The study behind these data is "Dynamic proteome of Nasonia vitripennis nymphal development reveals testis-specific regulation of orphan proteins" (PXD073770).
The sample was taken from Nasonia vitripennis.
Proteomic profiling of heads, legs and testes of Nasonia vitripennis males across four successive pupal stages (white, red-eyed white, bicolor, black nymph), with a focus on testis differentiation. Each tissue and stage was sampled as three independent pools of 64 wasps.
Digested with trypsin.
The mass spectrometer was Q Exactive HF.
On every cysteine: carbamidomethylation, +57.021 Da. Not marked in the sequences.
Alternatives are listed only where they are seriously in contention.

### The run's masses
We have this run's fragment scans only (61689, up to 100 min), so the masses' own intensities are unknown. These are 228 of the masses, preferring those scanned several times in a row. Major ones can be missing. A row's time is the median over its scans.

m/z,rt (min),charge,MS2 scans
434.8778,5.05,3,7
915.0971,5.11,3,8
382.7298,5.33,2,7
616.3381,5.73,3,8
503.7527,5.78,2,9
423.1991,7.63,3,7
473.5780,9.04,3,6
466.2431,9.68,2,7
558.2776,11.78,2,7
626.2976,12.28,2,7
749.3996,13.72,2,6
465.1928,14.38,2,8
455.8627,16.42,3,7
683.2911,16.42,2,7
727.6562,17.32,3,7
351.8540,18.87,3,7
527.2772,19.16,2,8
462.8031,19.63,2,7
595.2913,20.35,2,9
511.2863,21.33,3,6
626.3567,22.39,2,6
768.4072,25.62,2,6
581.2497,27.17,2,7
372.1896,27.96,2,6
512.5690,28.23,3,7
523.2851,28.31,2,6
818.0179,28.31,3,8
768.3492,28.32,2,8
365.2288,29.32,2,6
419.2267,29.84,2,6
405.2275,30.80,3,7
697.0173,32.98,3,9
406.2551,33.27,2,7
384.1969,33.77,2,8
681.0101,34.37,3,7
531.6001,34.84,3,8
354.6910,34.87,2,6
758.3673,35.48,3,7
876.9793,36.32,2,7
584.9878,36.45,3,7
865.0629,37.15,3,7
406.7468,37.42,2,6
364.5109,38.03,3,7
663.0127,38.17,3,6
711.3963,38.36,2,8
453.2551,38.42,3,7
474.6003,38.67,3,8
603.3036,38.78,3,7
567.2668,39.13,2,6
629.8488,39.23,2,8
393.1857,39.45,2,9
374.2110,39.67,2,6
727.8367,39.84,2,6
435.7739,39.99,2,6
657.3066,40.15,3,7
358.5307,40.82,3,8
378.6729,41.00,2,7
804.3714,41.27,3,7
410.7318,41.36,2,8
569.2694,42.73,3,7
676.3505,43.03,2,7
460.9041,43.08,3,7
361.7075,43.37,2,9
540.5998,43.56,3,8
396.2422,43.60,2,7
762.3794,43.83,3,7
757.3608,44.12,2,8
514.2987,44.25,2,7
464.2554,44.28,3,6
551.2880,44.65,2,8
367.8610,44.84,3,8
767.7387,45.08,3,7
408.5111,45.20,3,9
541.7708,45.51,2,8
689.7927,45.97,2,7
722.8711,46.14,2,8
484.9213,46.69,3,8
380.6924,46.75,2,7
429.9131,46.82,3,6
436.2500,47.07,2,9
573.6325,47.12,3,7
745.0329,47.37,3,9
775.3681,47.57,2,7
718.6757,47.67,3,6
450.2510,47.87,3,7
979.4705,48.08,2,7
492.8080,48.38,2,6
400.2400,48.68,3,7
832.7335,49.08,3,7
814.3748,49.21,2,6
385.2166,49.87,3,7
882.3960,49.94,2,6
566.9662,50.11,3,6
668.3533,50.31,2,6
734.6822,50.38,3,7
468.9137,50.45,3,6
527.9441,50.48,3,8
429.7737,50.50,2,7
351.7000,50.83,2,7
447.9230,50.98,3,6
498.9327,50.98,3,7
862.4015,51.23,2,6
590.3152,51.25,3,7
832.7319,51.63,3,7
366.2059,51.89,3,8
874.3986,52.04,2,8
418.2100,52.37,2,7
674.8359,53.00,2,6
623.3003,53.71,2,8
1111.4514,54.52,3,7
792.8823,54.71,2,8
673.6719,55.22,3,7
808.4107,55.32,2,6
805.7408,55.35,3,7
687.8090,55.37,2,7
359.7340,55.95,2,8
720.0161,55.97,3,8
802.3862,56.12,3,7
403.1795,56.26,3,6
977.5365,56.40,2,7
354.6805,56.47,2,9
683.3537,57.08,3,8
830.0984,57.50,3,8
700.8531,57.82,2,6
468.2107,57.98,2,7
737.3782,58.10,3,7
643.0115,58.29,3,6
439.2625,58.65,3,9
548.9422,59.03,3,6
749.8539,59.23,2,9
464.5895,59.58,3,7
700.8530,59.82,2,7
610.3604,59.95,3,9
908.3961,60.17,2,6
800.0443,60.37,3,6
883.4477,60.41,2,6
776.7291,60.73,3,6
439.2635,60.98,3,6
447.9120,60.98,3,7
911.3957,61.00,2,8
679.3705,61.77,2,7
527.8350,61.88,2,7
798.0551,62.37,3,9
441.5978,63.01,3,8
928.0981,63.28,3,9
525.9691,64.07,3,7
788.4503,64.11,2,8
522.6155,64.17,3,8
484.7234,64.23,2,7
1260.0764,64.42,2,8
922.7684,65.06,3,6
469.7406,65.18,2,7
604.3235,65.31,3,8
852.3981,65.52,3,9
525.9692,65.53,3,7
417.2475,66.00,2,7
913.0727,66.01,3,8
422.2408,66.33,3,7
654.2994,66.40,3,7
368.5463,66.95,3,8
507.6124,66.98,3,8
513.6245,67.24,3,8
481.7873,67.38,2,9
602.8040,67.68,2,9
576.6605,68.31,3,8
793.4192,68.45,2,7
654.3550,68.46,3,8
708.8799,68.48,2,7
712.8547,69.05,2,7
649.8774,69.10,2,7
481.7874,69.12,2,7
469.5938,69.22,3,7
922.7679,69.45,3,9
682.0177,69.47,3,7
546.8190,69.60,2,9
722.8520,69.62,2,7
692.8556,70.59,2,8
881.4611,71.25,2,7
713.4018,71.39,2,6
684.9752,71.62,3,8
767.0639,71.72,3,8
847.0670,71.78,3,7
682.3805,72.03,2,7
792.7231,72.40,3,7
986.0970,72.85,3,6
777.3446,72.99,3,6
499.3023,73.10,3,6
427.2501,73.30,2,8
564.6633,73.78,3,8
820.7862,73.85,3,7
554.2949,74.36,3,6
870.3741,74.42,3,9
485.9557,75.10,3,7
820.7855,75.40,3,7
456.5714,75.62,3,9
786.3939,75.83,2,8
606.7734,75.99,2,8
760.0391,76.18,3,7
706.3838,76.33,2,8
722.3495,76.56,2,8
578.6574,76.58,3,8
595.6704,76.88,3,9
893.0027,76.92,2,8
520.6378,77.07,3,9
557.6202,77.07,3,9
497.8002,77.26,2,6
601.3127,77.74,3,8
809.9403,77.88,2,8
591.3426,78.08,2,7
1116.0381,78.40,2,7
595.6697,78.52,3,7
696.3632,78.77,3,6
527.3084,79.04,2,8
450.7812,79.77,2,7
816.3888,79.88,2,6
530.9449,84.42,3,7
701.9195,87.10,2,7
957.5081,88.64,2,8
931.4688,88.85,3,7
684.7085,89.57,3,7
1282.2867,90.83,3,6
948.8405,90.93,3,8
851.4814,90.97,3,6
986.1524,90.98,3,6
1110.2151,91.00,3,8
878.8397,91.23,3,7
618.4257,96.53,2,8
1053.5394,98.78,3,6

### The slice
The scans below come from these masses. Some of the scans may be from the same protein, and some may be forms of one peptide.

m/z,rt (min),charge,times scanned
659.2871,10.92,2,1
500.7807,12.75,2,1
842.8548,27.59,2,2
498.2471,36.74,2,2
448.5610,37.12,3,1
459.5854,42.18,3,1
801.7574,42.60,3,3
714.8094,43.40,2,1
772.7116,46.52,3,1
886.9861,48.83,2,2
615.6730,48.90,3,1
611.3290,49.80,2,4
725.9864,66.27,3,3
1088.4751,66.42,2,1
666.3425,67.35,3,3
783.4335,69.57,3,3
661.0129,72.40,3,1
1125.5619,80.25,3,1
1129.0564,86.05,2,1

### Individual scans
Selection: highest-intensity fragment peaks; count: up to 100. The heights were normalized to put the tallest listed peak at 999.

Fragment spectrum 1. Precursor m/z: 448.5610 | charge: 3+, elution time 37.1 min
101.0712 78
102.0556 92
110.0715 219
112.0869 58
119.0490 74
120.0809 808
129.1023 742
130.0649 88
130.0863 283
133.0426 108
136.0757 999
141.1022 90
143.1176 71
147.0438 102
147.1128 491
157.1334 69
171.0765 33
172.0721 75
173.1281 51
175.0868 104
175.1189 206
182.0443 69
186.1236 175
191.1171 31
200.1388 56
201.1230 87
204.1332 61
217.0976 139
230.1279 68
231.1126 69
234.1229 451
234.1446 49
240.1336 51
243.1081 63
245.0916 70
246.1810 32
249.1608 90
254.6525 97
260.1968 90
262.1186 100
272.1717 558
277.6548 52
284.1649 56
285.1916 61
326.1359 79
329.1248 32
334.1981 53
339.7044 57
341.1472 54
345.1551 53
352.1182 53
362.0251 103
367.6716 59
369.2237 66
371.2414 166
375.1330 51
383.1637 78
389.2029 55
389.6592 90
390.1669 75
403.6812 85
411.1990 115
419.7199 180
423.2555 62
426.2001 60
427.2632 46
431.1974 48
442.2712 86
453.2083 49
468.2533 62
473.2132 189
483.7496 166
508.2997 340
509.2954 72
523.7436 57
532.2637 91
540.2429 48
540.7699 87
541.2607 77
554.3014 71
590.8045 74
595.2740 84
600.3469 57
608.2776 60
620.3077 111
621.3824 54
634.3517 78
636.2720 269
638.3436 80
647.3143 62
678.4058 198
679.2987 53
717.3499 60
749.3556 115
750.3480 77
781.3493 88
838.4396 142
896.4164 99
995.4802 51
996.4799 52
Potential peptides:
- YGKVFECDVVK	0.99
From: adenosine kinase (A0A7M7T743)
Labelled peaks:
102.0556: imm. E
120.0809: imm. F
129.1023: y1-18
130.0863: y1-17
133.0426: imm. C(cam)
136.0757: imm. Y
147.1128: y1
173.1281: y3(2+)
246.1810: y2
285.1916: internal-GKV
375.1330: internal-CDV
590.8045: y10(2+)
620.3077: y5
749.3556: y6
896.4164: y7
995.4802: y8
996.4799: y8 13C
Further peaks fit a co-eluting peptide: NFNGACGIHVPR, 3+, precursor 447.89. Ions: y1 175.1189, b2 262.1186, y2 272.1717, y3 371.2414, y4 508.2997, y5 621.3824, y6 678.4058, y7 838.4396

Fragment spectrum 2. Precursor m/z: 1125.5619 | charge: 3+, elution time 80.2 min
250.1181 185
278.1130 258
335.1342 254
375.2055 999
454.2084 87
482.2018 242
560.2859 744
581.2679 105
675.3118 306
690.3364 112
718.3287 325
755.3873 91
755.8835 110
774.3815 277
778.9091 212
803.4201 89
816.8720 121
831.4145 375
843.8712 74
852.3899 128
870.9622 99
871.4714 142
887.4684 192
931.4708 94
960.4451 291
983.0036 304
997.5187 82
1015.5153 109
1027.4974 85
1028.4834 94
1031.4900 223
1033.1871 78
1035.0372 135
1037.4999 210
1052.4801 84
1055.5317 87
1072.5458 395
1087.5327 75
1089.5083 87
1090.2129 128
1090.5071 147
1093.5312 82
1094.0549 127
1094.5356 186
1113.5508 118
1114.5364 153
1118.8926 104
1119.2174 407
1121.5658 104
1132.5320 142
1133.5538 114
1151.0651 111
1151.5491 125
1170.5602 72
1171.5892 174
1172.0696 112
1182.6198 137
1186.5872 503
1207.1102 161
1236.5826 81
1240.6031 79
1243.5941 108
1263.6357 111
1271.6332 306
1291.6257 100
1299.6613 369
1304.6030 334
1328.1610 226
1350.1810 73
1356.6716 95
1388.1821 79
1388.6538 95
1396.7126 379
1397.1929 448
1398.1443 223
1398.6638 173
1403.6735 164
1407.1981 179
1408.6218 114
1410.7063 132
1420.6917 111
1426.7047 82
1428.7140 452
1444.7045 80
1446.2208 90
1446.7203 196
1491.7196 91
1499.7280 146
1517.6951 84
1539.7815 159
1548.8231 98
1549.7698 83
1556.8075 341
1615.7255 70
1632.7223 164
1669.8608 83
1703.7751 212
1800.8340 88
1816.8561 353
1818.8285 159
Potential peptides:
- NYGFVHLEATGDVNDAIKELNGQIVDGQPMK with an M+2 precursor	0.99
From: adenosine kinase (A0A7M7T743)
Labelled peaks:
250.1181: a2
278.1130: b2
335.1342: b3
375.2055: y3
454.2084: a4
482.2018: b4
560.2859: y5
581.2679: b5
675.3118: y6
690.3364: a6
718.3287: b6
774.3815: y7
778.9091: y14(2+)
803.4201: a7
816.8720: b15(2+)
831.4145: b7
843.8712: b16-17(2+)
852.3899: b16(2+)
870.9622: y16(2+)
871.4714: y16(2+) 13C
887.4684: y8
960.4451: b8
997.5187: y9-18
1015.5153: y9
1028.4834: b19-18(2+)
1031.4900: b9
1035.0372: y19(2+)
1037.4999: b19(2+)
1055.5317: y10-17
1072.5458: y10
1094.0549: b20(2+)
1114.5364: b10-18
1118.8926: parent-18(3+)
1119.2174: parent-17(3+)
1132.5320: b10
1151.0651: b21(2+)
1170.5602: b22-18(2+)
1171.5892: y22(2+)
1186.5872: y11
1207.1102: y23(2+)
1243.5941: b23(2+)
1271.6332: y24(2+)
1291.6257: b24-17(2+)
1299.6613: y12
1304.6030: b12
1328.1610: y25(2+)
1388.1821: y26-17(2+)
1396.7126: y26(2+)
1398.6638: b26-17(2+)
1403.6735: b13
1407.1981: b26(2+)
1410.7063: y13-18
1426.7047: b27-18(2+)
1428.7140: y13
1446.2208: y27(2+)
1446.7203: y27(2+) 13C
1499.7280: b28(2+)
1517.6951: b14
1539.7815: y14-17
1556.8075: y14
1615.7255: b15-17
1632.7223: b15
1669.8608: y15
1703.7751: b16
1816.8561: b17

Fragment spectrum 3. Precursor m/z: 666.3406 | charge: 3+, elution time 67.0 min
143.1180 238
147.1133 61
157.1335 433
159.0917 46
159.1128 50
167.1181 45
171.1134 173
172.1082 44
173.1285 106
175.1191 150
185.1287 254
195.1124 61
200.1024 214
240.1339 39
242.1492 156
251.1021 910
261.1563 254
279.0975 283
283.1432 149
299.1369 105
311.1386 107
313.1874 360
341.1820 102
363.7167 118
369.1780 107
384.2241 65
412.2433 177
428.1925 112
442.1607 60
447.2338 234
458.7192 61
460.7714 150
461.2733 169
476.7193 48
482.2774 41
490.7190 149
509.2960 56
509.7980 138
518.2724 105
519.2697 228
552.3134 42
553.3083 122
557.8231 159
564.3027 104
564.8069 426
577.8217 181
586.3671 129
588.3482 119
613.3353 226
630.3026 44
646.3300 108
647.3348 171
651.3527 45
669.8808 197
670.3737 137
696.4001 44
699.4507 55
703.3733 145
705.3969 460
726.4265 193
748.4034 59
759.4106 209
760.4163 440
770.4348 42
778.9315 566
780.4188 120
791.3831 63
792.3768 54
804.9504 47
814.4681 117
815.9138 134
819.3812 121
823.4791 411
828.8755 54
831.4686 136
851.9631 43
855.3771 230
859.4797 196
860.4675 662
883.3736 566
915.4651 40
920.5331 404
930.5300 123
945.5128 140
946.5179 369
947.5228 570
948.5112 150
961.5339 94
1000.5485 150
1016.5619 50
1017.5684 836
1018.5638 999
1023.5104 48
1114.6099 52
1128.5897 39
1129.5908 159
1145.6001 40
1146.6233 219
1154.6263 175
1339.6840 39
Potential peptides:
- M[+15.9949]FGRDPYPPPPPPPFLR	0.90
From: adenosine kinase (A0A7M7T743)
Labelled peaks:
175.1191: y1
363.7167: y6(2+)
412.2433: y7(2+)
460.7714: y8(2+)
461.2733: y8(2+) 13C
490.7190: b8(2+)
509.2960: y9(2+)
557.8231: y10(2+)
726.4265: y6
819.3812: b7-64
823.4791: y7
851.9631: y15(2+)
855.3771: a7
883.3736: b7
920.5331: y8
1000.5485: y9-17
Further peaks fit a co-eluting peptide: ALQASVLQAWGGK, 2+, precursor 664.87. Ions: y1 147.1133, b2 185.1287, y3 261.1563, b3 313.1874, b4 384.2241, y4 447.2338, y5 518.2724, y6 646.3300, y7 759.4106, y9 945.5128

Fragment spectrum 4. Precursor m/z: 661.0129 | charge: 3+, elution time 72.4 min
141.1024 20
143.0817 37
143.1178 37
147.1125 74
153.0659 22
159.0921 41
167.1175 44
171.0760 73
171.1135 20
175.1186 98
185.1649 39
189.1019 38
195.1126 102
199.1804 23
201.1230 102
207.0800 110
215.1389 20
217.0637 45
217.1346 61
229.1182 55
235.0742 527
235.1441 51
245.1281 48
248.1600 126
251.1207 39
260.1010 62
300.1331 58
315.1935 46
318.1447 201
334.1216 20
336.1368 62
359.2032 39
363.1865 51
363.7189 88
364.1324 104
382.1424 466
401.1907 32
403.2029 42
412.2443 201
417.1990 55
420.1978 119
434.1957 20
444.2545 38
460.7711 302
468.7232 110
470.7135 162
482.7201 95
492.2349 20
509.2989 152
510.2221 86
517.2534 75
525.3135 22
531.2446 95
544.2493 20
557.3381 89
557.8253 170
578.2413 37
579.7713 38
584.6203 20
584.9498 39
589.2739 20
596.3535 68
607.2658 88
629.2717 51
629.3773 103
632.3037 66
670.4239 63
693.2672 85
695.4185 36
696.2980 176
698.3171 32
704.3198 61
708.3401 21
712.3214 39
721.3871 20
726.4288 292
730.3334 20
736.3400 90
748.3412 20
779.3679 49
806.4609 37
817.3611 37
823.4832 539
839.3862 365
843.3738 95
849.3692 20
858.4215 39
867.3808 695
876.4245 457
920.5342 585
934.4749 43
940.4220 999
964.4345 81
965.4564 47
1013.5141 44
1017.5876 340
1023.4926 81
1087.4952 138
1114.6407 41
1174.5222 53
Compared with scan 3, the neutral mass is about 15.98 Da lighter. Shared peaks include scan 3's y6, y6(2+), y7, y7(2+), y8, y8(2+), y9(2+) and y10(2+). Shifted by that mass, divided by the ion's charge: scan 3's b7 to 867.3808, b8(2+) to 482.7201.
Potential peptides:
- MFGRDPYPPPPPPPFLR	0.99
From: adenosine kinase (A0A7M7T743)
Labelled peaks:
175.1186: y1
251.1207: a2
315.1935: y5(2+)
336.1368: b3
363.7189: y6(2+)
412.2443: y7(2+)
434.1957: b7(2+)
460.7711: y8(2+)
482.7201: b8(2+)
492.2349: b4
509.2989: y9(2+)
531.2446: b9(2+)
557.8253: y10(2+)
579.7713: b10(2+)
607.2658: b5
629.3773: y5
704.3198: b6
726.4288: y6
806.4609: y7-17
823.4832: y7
839.3862: a7
849.3692: b7-18
867.3808: b7
920.5342: y8
964.4345: b8
1017.5876: y9
1114.6407: y10
Further peaks fit a co-eluting peptide: M[+15.9949]SFPFWM[+15.9949]DTK, 2+, precursor 661.28. Ions: y1 147.1125, b2 235.0742, y2 248.1600, y3 363.1865, b3 382.1424, y4 510.2221, y5 696.2980, y6 843.3738, y7 940.4220, y8 1087.4952, y9 1174.5222

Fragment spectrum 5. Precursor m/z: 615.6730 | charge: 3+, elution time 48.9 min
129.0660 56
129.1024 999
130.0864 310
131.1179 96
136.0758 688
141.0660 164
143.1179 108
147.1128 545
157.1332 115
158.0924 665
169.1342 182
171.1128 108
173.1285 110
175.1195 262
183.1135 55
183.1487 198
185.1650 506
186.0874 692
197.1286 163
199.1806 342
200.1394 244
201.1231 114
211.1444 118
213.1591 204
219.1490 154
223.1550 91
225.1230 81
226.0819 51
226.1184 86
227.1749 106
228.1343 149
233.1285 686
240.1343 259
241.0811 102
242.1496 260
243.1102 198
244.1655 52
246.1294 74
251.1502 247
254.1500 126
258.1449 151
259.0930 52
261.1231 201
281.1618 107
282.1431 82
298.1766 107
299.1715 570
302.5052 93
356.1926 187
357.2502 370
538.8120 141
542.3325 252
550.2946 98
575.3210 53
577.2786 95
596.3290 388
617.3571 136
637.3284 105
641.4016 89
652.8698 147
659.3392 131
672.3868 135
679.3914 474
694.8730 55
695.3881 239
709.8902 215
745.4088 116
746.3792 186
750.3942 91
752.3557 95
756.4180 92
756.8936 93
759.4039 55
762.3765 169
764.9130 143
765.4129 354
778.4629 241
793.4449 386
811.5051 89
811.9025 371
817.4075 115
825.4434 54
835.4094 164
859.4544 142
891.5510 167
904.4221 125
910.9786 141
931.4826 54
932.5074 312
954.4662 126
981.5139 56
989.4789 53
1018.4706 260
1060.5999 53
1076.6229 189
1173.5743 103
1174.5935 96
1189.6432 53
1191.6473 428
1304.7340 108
Potential peptides:
- NAIQNLN[+0.9840]GQLVHGQPIK	0.99
From: adenosine kinase (A0A7M7T743)
Labelled peaks:
129.1024: y1-18
130.0864: y1-17
147.1128: y1
158.0924: a2
186.0874: b2
281.1618: b3-18
282.1431: b3-17
299.1715: b3
356.1926: internal-IQN
357.2502: y3
538.8120: y10(2+)
542.3325: y5
596.3290: y11(2+)
637.3284: b6-17
652.8698: y12(2+)
679.3914: y6
709.8902: y13(2+)
752.3557: b7-17
765.4129: y14-17(2+)
778.4629: y7
891.5510: y8
954.4662: b9
1076.6229: y10
1191.6473: y11
1304.7340: y12

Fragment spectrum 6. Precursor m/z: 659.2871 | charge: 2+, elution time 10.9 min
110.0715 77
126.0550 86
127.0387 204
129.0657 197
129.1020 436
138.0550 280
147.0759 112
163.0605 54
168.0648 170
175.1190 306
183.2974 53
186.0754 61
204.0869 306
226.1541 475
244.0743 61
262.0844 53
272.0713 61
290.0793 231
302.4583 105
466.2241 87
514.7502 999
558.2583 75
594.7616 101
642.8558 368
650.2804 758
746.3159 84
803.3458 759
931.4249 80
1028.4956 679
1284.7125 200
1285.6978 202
Potential peptides:
- ECPKGGMGGGPDR	0.99
From: adenosine kinase (A0A7M7T743)
Labelled peaks:
175.1190: y1
226.1541: internal-PK
262.0844: a2
272.0713: b2-18
290.0793: b2
466.2241: y10(2+)
514.7502: y11(2+)
558.2583: y6
594.7616: y12(2+)
650.2804: parent-18(2+)
746.3159: y8
803.3458: y9
931.4249: y10
1028.4956: y11

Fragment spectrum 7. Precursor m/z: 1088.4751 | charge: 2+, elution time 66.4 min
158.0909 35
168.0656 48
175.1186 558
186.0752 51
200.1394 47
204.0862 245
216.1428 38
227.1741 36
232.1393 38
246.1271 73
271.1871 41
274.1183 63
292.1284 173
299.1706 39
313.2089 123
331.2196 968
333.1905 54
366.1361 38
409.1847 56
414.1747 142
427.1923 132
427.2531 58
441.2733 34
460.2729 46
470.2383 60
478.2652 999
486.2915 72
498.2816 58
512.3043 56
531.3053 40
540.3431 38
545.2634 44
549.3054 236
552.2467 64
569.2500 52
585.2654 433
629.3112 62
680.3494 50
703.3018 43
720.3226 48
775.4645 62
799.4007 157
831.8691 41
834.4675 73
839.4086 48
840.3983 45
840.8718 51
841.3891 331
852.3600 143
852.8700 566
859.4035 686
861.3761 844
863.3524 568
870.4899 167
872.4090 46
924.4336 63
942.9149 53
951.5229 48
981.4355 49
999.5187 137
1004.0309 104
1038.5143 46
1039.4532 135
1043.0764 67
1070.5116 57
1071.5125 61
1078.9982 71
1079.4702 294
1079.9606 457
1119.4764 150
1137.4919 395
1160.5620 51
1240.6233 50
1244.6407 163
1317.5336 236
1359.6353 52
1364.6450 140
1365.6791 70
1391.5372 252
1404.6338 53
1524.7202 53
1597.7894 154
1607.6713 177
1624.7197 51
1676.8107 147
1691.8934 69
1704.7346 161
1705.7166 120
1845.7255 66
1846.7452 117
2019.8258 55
Potential peptides:
- FGSYPPFQDYDSYYDRR	0.99
From: adenosine kinase (A0A7M7T743)
Labelled peaks:
158.0909: y1-17
175.1186: y1
274.1183: b3-18
292.1284: b3
313.2089: y2-18
331.2196: y2
470.2383: internal-PPFQ
552.2467: b5
569.2500: y8(2+)
585.2654: internal-PPFQD
841.3891: y6-18
852.8700: y13-17(2+)
859.4035: y6
861.3761: y13(2+)
924.4336: b8
942.9149: y14(2+)
1039.4532: b9
1079.4702: parent-18(2+)
1079.9606: parent-17(2+)
1119.4764: y8-18
1137.4919: y8
1317.5336: b11
1607.6713: y12-17
1624.7197: y12
1704.7346: y13-17
1845.7255: b15

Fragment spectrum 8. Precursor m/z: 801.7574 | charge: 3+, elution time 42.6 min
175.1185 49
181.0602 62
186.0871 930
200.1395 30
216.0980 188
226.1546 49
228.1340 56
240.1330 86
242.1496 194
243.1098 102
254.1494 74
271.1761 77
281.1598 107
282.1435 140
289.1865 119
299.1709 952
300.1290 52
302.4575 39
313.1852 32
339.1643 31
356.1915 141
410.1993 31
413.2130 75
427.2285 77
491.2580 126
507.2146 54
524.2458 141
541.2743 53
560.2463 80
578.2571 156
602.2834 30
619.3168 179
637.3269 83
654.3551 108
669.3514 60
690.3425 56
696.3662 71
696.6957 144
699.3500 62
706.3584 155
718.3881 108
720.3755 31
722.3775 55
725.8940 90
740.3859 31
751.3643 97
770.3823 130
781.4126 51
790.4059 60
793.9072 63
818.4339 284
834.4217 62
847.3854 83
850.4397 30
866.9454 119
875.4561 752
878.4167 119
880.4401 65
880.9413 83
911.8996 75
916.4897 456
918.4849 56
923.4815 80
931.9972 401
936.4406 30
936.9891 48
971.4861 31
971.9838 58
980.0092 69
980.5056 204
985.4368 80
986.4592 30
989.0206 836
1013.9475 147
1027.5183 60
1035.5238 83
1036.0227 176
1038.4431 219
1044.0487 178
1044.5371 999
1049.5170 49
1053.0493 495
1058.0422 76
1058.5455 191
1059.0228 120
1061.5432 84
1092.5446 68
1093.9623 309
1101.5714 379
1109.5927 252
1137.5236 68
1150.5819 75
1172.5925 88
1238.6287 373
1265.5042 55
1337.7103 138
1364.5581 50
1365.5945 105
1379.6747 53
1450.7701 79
Relative to scan 5, the neutral mass is about 558.25 Da heavier. The peaks in common include scan 5's b2 and b3. Shifted by that mass, divided by the ion's charge: scan 5's y11(2+) to 875.4561 (y16(2+) here), y12(2+) to 931.9972 (y17(2+) here), y13(2+) to 989.0206 (y18(2+) here).
Potential peptides:
- NAIQNLNGQLVHGQPIKCEAAK	0.99
From: adenosine kinase (A0A7M7T743)
Labelled peaks:
186.0871: b2
200.1395: y2-18
228.1340: internal-NL
242.1496: internal-IQ
243.1098: internal-QN
271.1761: a3
281.1598: b3-18
282.1435: b3-17
289.1865: y3
299.1709: b3
300.1290: internal-NGQ
313.1852: internal-AIQ
356.1915: internal-IQN
410.1993: b4-17
413.2130: internal-LNGQ
427.2285: b4
524.2458: b5-17
541.2743: b5
560.2463: y5-18
578.2571: y5
637.3269: b6-17
654.3551: b6
669.3514: y12(2+)
699.3500: internal-PIKCEA
706.3584: y6
725.8940: y13(2+)
781.4126: y14-17(2+)
818.4339: y15(2+)
866.9454: y16-17(2+)
875.4561: y16(2+)
916.4897: y8
923.4815: y17-17(2+)
931.9972: y17(2+)
980.0092: y18-18(2+)
980.5056: y18-17(2+)
989.0206: y18(2+)
1027.5183: y9-17
1044.0487: y19-18(2+)
1053.0493: y19(2+)
1058.0422: b19(2+)
1058.5455: b19(2+) 13C
1101.5714: y10
1109.5927: y20(2+)
1238.6287: y11
1450.7701: y13
Further peaks fit a co-eluting peptide: SQCGFEGRDPMVCCVQGSATR, 3+, precursor 801.34. Ions: y1 175.1185, b2 216.0980, y5 491.2580, y6 619.3168, y7 718.3881, y8 878.4167, y9 1038.4431, b11 1265.5042

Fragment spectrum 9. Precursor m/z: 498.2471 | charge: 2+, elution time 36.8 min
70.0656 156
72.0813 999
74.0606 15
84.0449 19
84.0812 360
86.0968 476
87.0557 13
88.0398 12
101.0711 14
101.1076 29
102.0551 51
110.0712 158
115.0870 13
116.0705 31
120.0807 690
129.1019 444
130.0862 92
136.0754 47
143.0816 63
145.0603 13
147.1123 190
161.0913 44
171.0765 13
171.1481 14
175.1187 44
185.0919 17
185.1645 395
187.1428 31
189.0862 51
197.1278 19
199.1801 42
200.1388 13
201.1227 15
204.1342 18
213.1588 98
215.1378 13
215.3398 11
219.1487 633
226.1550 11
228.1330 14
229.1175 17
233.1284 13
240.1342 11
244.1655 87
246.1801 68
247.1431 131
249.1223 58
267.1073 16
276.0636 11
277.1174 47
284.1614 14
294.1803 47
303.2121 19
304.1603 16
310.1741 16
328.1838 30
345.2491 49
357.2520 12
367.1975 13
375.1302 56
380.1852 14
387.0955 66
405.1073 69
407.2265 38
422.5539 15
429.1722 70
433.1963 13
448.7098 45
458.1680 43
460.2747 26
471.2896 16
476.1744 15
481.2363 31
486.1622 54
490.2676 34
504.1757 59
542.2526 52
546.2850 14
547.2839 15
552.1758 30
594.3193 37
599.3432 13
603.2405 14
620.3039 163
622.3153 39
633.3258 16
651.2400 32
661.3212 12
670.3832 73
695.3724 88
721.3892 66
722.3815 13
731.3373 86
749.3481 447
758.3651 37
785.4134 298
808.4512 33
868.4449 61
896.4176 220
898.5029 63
Relative to scan 1, this peptide measures about 348.18 Da lighter. The peaks in common include that scan's y1, y2, y5, y6 and y7.
Potential peptides:
- VFECDVVK	0.99
From: adenosine kinase (A0A7M7T743)
Labelled peaks:
72.0813: imm. V
84.0449: imm. E-18
84.0812: imm. K-17
88.0398: imm. D
101.1076: imm. K
102.0551: imm. E
120.0807: imm. F
129.1019: y1-18
130.0862: y1-17
147.1123: y1
219.1487: a2
246.1801: y2
247.1431: b2
249.1223: internal-FE-28
276.0636: internal-CD
277.1174: internal-FE
345.2491: y3
375.1302: internal-CDV
387.0955: internal-ECD-18
405.1073: internal-ECD
448.7098: y7(2+)
460.2747: y4
504.1757: internal-ECDV
552.1758: internal-FECD
620.3039: y5
651.2400: b5
731.3373: y6-18
749.3481: y6
896.4176: y7

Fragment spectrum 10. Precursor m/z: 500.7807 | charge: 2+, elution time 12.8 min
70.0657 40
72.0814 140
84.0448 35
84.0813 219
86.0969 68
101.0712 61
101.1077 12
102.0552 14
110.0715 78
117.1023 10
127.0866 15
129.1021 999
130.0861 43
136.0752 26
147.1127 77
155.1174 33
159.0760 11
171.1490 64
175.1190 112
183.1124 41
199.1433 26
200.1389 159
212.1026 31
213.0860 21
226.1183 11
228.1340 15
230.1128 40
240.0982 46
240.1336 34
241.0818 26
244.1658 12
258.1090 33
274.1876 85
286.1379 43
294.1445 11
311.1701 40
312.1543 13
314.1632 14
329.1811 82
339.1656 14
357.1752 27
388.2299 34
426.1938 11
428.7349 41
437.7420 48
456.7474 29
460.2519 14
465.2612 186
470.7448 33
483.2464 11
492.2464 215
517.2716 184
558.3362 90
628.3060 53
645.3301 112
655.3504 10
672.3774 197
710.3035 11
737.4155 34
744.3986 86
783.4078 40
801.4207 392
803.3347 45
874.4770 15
Potential peptides:
- AKENGLNVR	0.99
From: adenosine kinase (A0A7M7T743)
Labelled peaks:
72.0814: imm. V
84.0448: imm. E-18
84.0813: imm. K-17
86.0969: imm. L/I
101.1077: imm. K
102.0552: imm. E
175.1190: y1
183.1124: b2-17
200.1389: b2
274.1876: y2
311.1701: b3-18
312.1543: b3-17
329.1811: b3
388.2299: y3
426.1938: b4-17
456.7474: y8-17(2+)
465.2612: y8(2+)
558.3362: y5
655.3504: y6-17
672.3774: y6
783.4078: y7-18
801.4207: y7

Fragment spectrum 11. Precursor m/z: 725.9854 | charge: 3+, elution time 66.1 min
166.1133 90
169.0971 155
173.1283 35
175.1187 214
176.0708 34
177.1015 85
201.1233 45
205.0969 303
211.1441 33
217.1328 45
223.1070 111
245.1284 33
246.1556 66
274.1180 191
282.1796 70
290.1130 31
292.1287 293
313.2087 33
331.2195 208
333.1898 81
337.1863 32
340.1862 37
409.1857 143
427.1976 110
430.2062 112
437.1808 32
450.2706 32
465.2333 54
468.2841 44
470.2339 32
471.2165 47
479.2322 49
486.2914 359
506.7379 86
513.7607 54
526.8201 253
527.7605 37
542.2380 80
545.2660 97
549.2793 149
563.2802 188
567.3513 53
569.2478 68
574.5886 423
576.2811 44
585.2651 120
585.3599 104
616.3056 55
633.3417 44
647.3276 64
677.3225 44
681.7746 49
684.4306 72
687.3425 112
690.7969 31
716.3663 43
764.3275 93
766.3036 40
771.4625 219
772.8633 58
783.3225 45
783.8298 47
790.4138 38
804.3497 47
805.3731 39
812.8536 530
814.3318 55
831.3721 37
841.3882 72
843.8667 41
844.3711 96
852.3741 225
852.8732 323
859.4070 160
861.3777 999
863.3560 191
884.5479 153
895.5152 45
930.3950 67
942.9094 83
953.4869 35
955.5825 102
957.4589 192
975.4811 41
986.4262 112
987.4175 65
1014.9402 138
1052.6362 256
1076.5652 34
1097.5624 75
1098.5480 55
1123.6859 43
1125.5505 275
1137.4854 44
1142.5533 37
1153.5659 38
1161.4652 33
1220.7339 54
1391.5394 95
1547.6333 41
Same neutral mass as scan 7, in a different charge state and at about the same time. Recurring here: scan 7's b3, y1, y2, y6, y8, y8(2+), y13(2+) and y14(2+).
Potential peptides:
- FGSYPPFQDYDSYYDRR	0.99
From: adenosine kinase (A0A7M7T743)
Labelled peaks:
166.1133: y2(2+)
175.1187: y1
177.1015: a2
205.0969: b2
217.1328: internal-PF-28
245.1284: internal-PF
274.1180: b3-18
292.1287: b3
313.2087: y2-18
331.2195: y2
430.2062: y6(2+)
437.1808: b4-18
569.2478: y8(2+)
585.2651: internal-PPFQD
690.7969: y10(2+)
764.3275: y11(2+)
766.3036: internal-PFQDYD
812.8536: y12(2+)
841.3882: y6-18
852.3741: y13-18(2+)
852.8732: y13-17(2+)
859.4070: y6
861.3777: y13(2+)
942.9094: y14(2+)
986.4262: y15(2+)
1014.9402: y16(2+)
1137.4854: y8

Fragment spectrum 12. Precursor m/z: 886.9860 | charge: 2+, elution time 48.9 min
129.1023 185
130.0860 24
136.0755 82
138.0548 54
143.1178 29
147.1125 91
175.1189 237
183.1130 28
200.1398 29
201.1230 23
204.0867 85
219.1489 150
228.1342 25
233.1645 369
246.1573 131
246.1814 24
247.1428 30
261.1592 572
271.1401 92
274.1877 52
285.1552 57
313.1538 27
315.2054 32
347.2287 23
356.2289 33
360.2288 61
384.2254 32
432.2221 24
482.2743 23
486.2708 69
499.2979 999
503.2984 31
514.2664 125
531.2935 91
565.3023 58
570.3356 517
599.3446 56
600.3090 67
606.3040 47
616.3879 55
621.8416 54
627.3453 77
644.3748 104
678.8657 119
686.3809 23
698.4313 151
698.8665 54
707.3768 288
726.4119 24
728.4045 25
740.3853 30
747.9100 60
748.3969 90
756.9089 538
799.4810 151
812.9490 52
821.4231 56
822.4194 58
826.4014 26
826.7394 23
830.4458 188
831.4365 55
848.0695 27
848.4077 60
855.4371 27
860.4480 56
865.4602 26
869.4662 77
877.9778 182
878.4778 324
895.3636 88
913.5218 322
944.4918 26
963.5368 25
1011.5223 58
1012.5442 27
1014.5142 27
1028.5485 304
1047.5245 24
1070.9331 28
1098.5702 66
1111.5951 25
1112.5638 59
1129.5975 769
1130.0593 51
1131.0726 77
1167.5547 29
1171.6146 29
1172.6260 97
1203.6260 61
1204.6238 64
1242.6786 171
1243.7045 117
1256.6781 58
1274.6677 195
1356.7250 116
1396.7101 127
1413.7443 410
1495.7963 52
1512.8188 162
Potential peptides:
- IFVGNLTDNTKAPQVR	0.99
From: adenosine kinase (A0A7M7T743)
Labelled peaks:
175.1189: y1
200.1398: internal-KA
219.1489: internal-FV-28
228.1342: internal-NL
233.1645: a2
247.1428: internal-FV
261.1592: b2
271.1401: internal-VGN
274.1877: y2
285.1552: internal-GNL
360.2288: b3
384.2254: internal-VGNL
482.2743: y4-17
499.2979: y4
503.2984: a5
514.2664: b5-17
531.2935: b5
565.3023: y10(2+)
570.3356: y5
621.8416: y11(2+)
627.3453: b6-17
644.3748: b6
678.8657: y12(2+)
698.4313: y6
698.8665: y13-17(2+)
707.3768: y13(2+)
728.4045: b7-17
747.9100: y14-18(2+)
748.3969: y14-17(2+)
756.9089: y14(2+)
799.4810: y7
830.4458: y15(2+)
860.4480: b8
877.9778: parent-18(2+)
878.4778: parent-17(2+)
913.5218: y8
1011.5223: y9-17
1028.5485: y9
1111.5951: y10-18
1112.5638: y10-17
1129.5975: y10
1203.6260: b11
1204.6238: b11 13C
1242.6786: y11
1274.6677: b12
1356.7250: y12
1396.7101: y13-17
1413.7443: y13
1495.7963: y14-17
1512.8188: y14

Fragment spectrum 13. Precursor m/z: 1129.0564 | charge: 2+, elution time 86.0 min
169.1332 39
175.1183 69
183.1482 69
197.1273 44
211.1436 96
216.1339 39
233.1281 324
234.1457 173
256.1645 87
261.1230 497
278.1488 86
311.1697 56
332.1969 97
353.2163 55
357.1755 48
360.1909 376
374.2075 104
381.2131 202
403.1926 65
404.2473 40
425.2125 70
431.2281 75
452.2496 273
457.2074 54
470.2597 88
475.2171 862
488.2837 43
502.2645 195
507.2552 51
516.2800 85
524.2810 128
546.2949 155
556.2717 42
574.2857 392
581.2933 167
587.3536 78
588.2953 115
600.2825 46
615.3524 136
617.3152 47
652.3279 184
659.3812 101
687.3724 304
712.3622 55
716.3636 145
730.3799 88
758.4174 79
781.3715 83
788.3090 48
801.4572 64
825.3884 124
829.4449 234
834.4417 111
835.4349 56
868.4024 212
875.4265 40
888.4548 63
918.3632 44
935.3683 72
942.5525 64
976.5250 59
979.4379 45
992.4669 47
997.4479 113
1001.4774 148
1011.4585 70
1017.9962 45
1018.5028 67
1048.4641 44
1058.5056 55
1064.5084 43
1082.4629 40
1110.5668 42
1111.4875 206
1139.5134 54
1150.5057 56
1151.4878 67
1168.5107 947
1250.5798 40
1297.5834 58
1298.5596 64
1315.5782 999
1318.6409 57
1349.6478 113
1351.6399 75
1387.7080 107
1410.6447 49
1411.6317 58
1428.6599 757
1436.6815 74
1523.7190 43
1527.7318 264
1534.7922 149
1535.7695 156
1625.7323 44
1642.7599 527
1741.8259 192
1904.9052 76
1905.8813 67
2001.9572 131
Potential peptides:
- AALPYVDVLFGNESEAEAFSK	0.99
From: adenosine kinase (A0A7M7T743)
Labelled peaks:
183.1482: internal-LP-28
211.1436: internal-LP
216.1339: y2-18
233.1281: internal-PY-28
234.1457: y2
256.1645: b3
261.1230: internal-PY
353.2163: b4
360.1909: internal-PYV
374.2075: internal-LPY
381.2131: y3
452.2496: y4
475.2171: internal-PYVD
488.2837: a5
516.2800: b5
574.2857: internal-PYVDV
581.2933: y5
587.3536: a6
615.3524: b6
652.3279: y6
687.3724: internal-PYVDVL
712.3622: b7-18
730.3799: b7
781.3715: y7
829.4449: b8
868.4024: y8
979.4379: y9-18
992.4669: y18-18(2+)
997.4479: y9
1001.4774: y18(2+)
1111.4875: y10
1150.5057: y11-18
1151.4878: y11-17
1168.5107: y11
1297.5834: y12-18
1298.5596: y12-17
1315.5782: y12
1410.6447: y13-18
1411.6317: y13-17
1428.6599: y13
1527.7318: y14
1625.7323: y15-17
1642.7599: y15
1741.8259: y16
1904.9052: y17
2001.9572: y18

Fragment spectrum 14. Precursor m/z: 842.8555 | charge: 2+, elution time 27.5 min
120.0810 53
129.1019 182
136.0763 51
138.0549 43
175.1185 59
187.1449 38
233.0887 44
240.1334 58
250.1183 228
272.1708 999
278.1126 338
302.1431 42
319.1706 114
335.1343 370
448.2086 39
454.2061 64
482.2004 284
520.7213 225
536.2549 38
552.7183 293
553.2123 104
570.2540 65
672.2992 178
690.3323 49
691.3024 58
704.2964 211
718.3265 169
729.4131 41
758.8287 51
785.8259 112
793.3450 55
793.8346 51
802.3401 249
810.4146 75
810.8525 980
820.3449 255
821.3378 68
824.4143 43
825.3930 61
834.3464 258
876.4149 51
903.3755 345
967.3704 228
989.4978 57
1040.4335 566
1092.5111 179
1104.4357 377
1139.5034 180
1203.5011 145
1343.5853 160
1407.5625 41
Potential peptides:
- NYGFVHM[+15.9949]ENEESGR	0.99
From: adenosine kinase (A0A7M7T743)
Labelled peaks:
120.0810: imm. F
136.0763: imm. Y
175.1185: y1
250.1183: a2
278.1126: b2
302.1431: y3-17
319.1706: y3
335.1343: b3
448.2086: y4
454.2061: a4
482.2004: b4
520.7213: y9-64(2+)
552.7183: y9(2+)
672.2992: y12-64(2+)
690.3323: a6
691.3024: y6
704.2964: y12(2+)
718.3265: b6
785.8259: y13(2+)
802.3401: y7-18
810.8525: parent-64(2+)
820.3449: y7
834.3464: parent-17(2+)
903.3755: y8-64
967.3704: y8
1040.4335: y9-64
1104.4357: y9
1139.5034: y10-64
1203.5011: y10
1343.5853: y12-64

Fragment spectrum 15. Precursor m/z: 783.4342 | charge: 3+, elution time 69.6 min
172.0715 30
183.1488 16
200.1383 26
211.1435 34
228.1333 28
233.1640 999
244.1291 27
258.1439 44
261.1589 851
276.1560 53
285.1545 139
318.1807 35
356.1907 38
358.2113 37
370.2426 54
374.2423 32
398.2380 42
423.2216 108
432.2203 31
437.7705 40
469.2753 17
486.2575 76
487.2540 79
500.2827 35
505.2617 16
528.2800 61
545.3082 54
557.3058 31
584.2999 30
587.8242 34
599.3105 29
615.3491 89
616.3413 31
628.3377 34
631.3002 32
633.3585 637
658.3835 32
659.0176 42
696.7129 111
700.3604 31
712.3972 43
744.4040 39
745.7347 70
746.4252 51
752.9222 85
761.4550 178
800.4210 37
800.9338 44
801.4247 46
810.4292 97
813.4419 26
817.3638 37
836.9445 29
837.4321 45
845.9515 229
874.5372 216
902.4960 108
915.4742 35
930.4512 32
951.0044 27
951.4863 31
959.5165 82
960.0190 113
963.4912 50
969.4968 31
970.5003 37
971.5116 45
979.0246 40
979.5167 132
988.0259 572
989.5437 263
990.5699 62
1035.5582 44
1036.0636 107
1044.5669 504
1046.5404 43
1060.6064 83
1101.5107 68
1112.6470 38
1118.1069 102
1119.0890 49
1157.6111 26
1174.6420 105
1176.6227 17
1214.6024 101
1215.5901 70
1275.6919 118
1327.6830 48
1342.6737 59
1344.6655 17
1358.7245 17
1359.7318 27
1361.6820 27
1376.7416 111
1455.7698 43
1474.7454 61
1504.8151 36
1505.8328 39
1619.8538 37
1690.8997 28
Potential peptides:
- IFIGNLADKTTNADIKPLFEK	0.99
From: adenosine kinase (A0A7M7T743)
Labelled peaks:
172.0715: internal-GN
183.1488: internal-PL-28
200.1383: internal-NL-28
211.1435: internal-PL
228.1333: internal-NL
233.1640: a2
244.1291: internal-DK
258.1439: y2-18
261.1589: b2
276.1560: y2
285.1545: internal-IGN
318.1807: internal-FIG
356.1907: internal-GNLA
358.2113: internal-PLF
374.2423: b3
398.2380: internal-IGNL
423.2216: y3
432.2203: internal-FIGN
437.7705: y7(2+)
487.2540: internal-PLFE
528.2800: b5-17
545.3082: b5
587.8242: b11(2+)
615.3491: y5-18
616.3413: y5-17
633.3585: y5
658.3835: b6
659.0176: y18(3+)
696.7129: y19(3+)
712.3972: b7-17
744.4040: y13-17(2+)
745.7347: y20(3+)
752.9222: y13(2+)
761.4550: y6
801.4247: y14-18(2+)
810.4292: y14(2+)
836.9445: y15-18(2+)
837.4321: y15-17(2+)
845.9515: y15(2+)
874.5372: y7
902.4960: y16(2+)
951.0044: y17-17(2+)
959.5165: y17(2+)
960.0190: y17(2+) 13C
979.0246: y18-18(2+)
979.5167: y18-17(2+)
988.0259: y18(2+)
1035.5582: y19-18(2+)
1036.0636: y19-17(2+)
1044.5669: y19(2+)
1060.6064: y9
1118.1069: y20(2+)
1157.6111: b11-17
1174.6420: b11
1275.6919: y11
1358.7245: y12-18
1359.7318: b13
1376.7416: y12
1474.7454: b14
1504.8151: y13
1619.8538: y14
1690.8997: y15

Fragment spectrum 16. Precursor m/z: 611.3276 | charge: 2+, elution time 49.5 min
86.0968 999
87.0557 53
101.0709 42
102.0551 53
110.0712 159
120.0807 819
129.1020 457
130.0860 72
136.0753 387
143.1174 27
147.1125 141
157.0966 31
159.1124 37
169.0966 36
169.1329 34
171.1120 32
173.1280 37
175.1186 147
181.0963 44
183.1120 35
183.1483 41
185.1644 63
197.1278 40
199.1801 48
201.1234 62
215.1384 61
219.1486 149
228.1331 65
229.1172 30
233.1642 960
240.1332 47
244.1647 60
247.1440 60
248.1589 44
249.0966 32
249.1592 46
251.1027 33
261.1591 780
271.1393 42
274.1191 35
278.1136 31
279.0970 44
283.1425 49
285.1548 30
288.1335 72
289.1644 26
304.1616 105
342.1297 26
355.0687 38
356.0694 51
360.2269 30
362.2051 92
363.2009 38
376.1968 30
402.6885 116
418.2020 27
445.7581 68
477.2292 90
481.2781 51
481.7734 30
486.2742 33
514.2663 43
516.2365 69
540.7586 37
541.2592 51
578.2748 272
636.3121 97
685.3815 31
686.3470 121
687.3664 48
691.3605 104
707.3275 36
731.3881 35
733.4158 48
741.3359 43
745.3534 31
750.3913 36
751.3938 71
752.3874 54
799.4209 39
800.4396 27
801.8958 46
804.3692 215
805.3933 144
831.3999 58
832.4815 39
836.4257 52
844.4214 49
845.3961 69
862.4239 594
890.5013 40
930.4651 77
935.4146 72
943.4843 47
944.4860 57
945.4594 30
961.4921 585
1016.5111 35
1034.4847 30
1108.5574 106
Relative to scan 12, this peptide measures about 551.32 Da lighter. The peaks in common include that scan's b2 and b3. Moved by the same mass: scan 12's y6 to 147.1125 (y1 here), y7 to 248.1589 (y2 here), y8 to 362.2051 (y3 here), y9 to 477.2292 (y4 here), y10 to 578.2748 (y5 here).
Potential peptides:
- IFVGNLTDNTK	0.99
From: adenosine kinase (A0A7M7T743)
Labelled peaks:
86.0968: imm. L/I
87.0557: imm. N
120.0807: imm. F
129.1020: y1-18
130.0860: y1-17
147.1125: y1
157.0966: internal-VG
197.1278: internal-LT-18
215.1384: internal-LT
219.1486: internal-FV-28
228.1331: internal-NL
233.1642: a2
247.1440: internal-FV
248.1589: y2
261.1591: b2
271.1393: internal-VGN
285.1548: internal-GNL
360.2269: b3
362.2051: y3
477.2292: y4
514.2663: b5-17
578.2748: y5
691.3605: y6
844.4214: y8-18
845.3961: y8-17
862.4239: y8
943.4843: y9-18
961.4921: y9
1108.5574: y10
Further peaks fit a co-eluting peptide: THPNVEEAGVIGIPDER, 3+, precursor 611.64. Ions: y1 175.1186, y2 304.1616, y4 516.2365, y6 686.3470, b9 935.4146, b10 1034.4847

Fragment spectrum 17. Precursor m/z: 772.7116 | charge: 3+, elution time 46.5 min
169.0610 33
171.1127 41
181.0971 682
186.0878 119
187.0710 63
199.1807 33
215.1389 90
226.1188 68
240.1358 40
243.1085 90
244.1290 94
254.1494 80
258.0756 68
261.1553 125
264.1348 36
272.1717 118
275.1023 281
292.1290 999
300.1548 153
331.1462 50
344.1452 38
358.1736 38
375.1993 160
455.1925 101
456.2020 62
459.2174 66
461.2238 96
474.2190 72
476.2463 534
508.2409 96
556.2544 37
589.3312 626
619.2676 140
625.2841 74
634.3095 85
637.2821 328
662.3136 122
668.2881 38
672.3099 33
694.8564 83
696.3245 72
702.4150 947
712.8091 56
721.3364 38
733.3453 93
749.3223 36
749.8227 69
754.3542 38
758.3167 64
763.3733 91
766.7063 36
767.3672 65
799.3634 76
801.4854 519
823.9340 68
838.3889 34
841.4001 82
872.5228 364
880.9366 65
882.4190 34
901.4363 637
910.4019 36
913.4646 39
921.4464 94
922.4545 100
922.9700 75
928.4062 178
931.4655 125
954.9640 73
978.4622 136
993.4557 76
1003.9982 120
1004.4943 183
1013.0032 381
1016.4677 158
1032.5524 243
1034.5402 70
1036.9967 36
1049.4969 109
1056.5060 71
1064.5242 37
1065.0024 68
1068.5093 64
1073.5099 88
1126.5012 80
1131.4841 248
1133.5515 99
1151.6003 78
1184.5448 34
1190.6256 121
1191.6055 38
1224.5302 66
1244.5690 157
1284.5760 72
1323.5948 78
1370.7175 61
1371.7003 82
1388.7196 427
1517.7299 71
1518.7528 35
Potential peptides:
- YQYTDKEPTGTCAVLITNGGK	0.99
From: adenosine kinase (A0A7M7T743)
Labelled peaks:
171.1127: internal-AV
215.1389: internal-IT
244.1290: y3-17
261.1553: y3
264.1348: a2
275.1023: b2-17
292.1290: b2
331.1462: internal-CAV
358.1736: y4-17
375.1993: y4
455.1925: b3
459.2174: y5-17
474.2190: internal-TDKE
476.2463: y5
508.2409: internal-YTDK
589.3312: y6
702.4150: y7
749.3223: b13-18(2+)
766.7063: parent-18(3+)
799.3634: b6
801.4854: y8
872.5228: y9
910.4019: b7-18
928.4062: b7
931.4655: y18(2+)
1003.9982: y19-18(2+)
1004.4943: y19-17(2+)
1013.0032: y19(2+)
1032.5524: y10
1068.5093: y20-17(2+)
1126.5012: b9
1190.6256: y12
1284.5760: b11
1370.7175: y14-18
1371.7003: y14-17
1388.7196: y14

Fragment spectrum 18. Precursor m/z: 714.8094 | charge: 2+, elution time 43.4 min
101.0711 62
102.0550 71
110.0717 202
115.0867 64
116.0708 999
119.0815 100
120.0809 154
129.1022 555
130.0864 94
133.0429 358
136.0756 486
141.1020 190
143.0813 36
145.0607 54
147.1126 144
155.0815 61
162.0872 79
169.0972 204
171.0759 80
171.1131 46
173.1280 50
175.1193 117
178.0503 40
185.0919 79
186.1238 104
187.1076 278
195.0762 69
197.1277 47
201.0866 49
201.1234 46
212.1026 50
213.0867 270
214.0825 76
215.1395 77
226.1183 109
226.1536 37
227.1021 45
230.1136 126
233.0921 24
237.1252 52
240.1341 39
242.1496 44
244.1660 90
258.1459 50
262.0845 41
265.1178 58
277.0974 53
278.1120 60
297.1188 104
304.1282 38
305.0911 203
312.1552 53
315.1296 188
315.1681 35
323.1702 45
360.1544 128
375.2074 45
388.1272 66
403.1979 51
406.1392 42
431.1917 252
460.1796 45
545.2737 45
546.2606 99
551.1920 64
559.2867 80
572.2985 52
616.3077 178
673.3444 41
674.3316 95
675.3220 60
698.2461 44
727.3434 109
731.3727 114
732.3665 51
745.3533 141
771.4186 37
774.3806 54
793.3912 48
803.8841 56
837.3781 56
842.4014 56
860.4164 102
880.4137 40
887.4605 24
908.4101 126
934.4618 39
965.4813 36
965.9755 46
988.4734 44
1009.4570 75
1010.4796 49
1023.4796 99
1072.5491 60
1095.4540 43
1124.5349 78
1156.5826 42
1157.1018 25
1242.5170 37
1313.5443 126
Potential peptides:
- SGCTYEGKPDFAP	0.99
From: adenosine kinase (A0A7M7T743)
Labelled peaks:
102.0550: imm. E
116.0708: y1
120.0809: imm. F
133.0429: imm. C(cam)
136.0756: imm. Y
145.0607: b2
169.0972: y2-18
187.1076: y2
277.0974: a3
305.0911: b3
315.1681: internal-EGK
360.1544: internal-PDF
388.1272: b4-18
406.1392: b4
431.1917: y4-18
546.2606: y5
551.1920: b5-18
698.2461: b6
731.3727: y7
842.4014: y8-18
860.4164: y8
1023.4796: y9
1095.4540: b10
1124.5349: y10
1242.5170: b11
1313.5443: b12

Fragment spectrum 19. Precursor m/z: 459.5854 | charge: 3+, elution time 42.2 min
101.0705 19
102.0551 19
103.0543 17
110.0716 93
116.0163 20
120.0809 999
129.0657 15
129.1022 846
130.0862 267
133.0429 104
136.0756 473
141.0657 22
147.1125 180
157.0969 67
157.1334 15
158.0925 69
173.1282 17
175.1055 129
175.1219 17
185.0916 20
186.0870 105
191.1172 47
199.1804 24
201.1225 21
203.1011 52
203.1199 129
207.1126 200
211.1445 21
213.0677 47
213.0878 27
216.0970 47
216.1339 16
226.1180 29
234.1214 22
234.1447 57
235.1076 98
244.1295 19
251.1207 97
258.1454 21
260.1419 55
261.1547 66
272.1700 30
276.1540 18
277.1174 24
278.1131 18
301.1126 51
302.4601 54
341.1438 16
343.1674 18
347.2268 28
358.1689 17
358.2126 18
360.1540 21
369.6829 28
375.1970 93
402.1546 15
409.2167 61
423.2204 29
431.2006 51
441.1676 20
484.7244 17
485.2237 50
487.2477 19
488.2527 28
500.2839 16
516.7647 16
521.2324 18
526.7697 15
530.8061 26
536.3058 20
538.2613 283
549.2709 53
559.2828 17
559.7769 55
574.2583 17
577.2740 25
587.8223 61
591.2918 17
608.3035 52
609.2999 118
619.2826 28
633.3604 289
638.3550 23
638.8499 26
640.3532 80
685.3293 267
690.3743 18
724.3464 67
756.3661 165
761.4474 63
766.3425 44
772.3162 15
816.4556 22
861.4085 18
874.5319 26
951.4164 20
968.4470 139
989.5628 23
Against scan 15, the neutral mass is about 971.55 Da lighter. Recurring here: that scan's y2, y3, y5, y6 and y7. Moved by the same mass: scan 15's b11 to 203.1011 (b2 here).
Potential peptides:
- TTNADIKPLFEK	0.99
From: adenosine kinase (A0A7M7T743)
Labelled peaks:
102.0551: imm. E
120.0809: imm. F
129.1022: y1-18
130.0862: y1-17
147.1125: y1
175.1055: a2
185.0916: b2-18
203.1011: b2
258.1454: y2-18
260.1419: y4-17(2+)
276.1540: y2
301.1126: internal-NAD
358.2126: internal-PLF
423.2204: y3
530.8061: y9(2+)
536.3058: y4
587.8223: y10(2+)
633.3604: y5
638.3550: y11(2+)
761.4474: y6
874.5319: y7
989.5628: y8
Further peaks fit a co-eluting peptide: FMKPDFAYNNK, 3+, precursor 458.89. Ions: y2 261.1547, y3 375.1970, y4 538.2613, y5 609.2999, y6 756.3661, y8 968.4470

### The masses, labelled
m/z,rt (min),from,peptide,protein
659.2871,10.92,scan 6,ECPKGGMGGGPDR,adenosine kinase (A0A7M7T743)
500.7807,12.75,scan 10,AKENGLNVR,adenosine kinase (A0A7M7T743)
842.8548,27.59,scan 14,NYGFVHM[+15.9949]ENEESGR,adenosine kinase (A0A7M7T743)
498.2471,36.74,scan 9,VFECDVVK,adenosine kinase (A0A7M7T743)
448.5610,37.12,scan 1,YGKVFECDVVK,adenosine kinase (A0A7M7T743)
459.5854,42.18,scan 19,TTNADIKPLFEK,adenosine kinase (A0A7M7T743)
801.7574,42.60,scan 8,NAIQNLNGQLVHGQPIKCEAAK,adenosine kinase (A0A7M7T743)
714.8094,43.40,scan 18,SGCTYEGKPDFAP,adenosine kinase (A0A7M7T743)
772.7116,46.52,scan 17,YQYTDKEPTGTCAVLITNGGK,adenosine kinase (A0A7M7T743)
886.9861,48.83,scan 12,IFVGNLTDNTKAPQVR,adenosine kinase (A0A7M7T743)
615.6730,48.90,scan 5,NAIQNLN[+0.9840]GQLVHGQPIK,adenosine kinase (A0A7M7T743)
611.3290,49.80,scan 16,IFVGNLTDNTK,adenosine kinase (A0A7M7T743)
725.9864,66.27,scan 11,FGSYPPFQDYDSYYDRR,adenosine kinase (A0A7M7T743)
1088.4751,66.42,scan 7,FGSYPPFQDYDSYYDRR,adenosine kinase (A0A7M7T743)
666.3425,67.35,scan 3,M[+15.9949]FGRDPYPPPPPPPFLR,adenosine kinase (A0A7M7T743)
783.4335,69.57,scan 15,IFIGNLADKTTNADIKPLFEK,adenosine kinase (A0A7M7T743)
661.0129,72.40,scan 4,MFGRDPYPPPPPPPFLR,adenosine kinase (A0A7M7T743)
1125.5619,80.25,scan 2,NYGFVHLEATGDVNDAIKELNGQIVDGQPMK with an M+2 precursor,adenosine kinase (A0A7M7T743)
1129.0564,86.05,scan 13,AALPYVDVLFGNESEAEAFSK,adenosine kinase (A0A7M7T743)

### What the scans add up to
- Scans 1, 2, 3, 4, 5, 6, 7, 8, 9, 10, 11, 12, 13, 14, 15, 16, 17, 18 and 19: 17 peptides of adenosine kinase (A0A7M7T743). These scans cover residues 12-79, 91-106, 123-153, 185-197, 204-220, 229-245, 405-434, 513-533 and 635-647 of its 647 residues.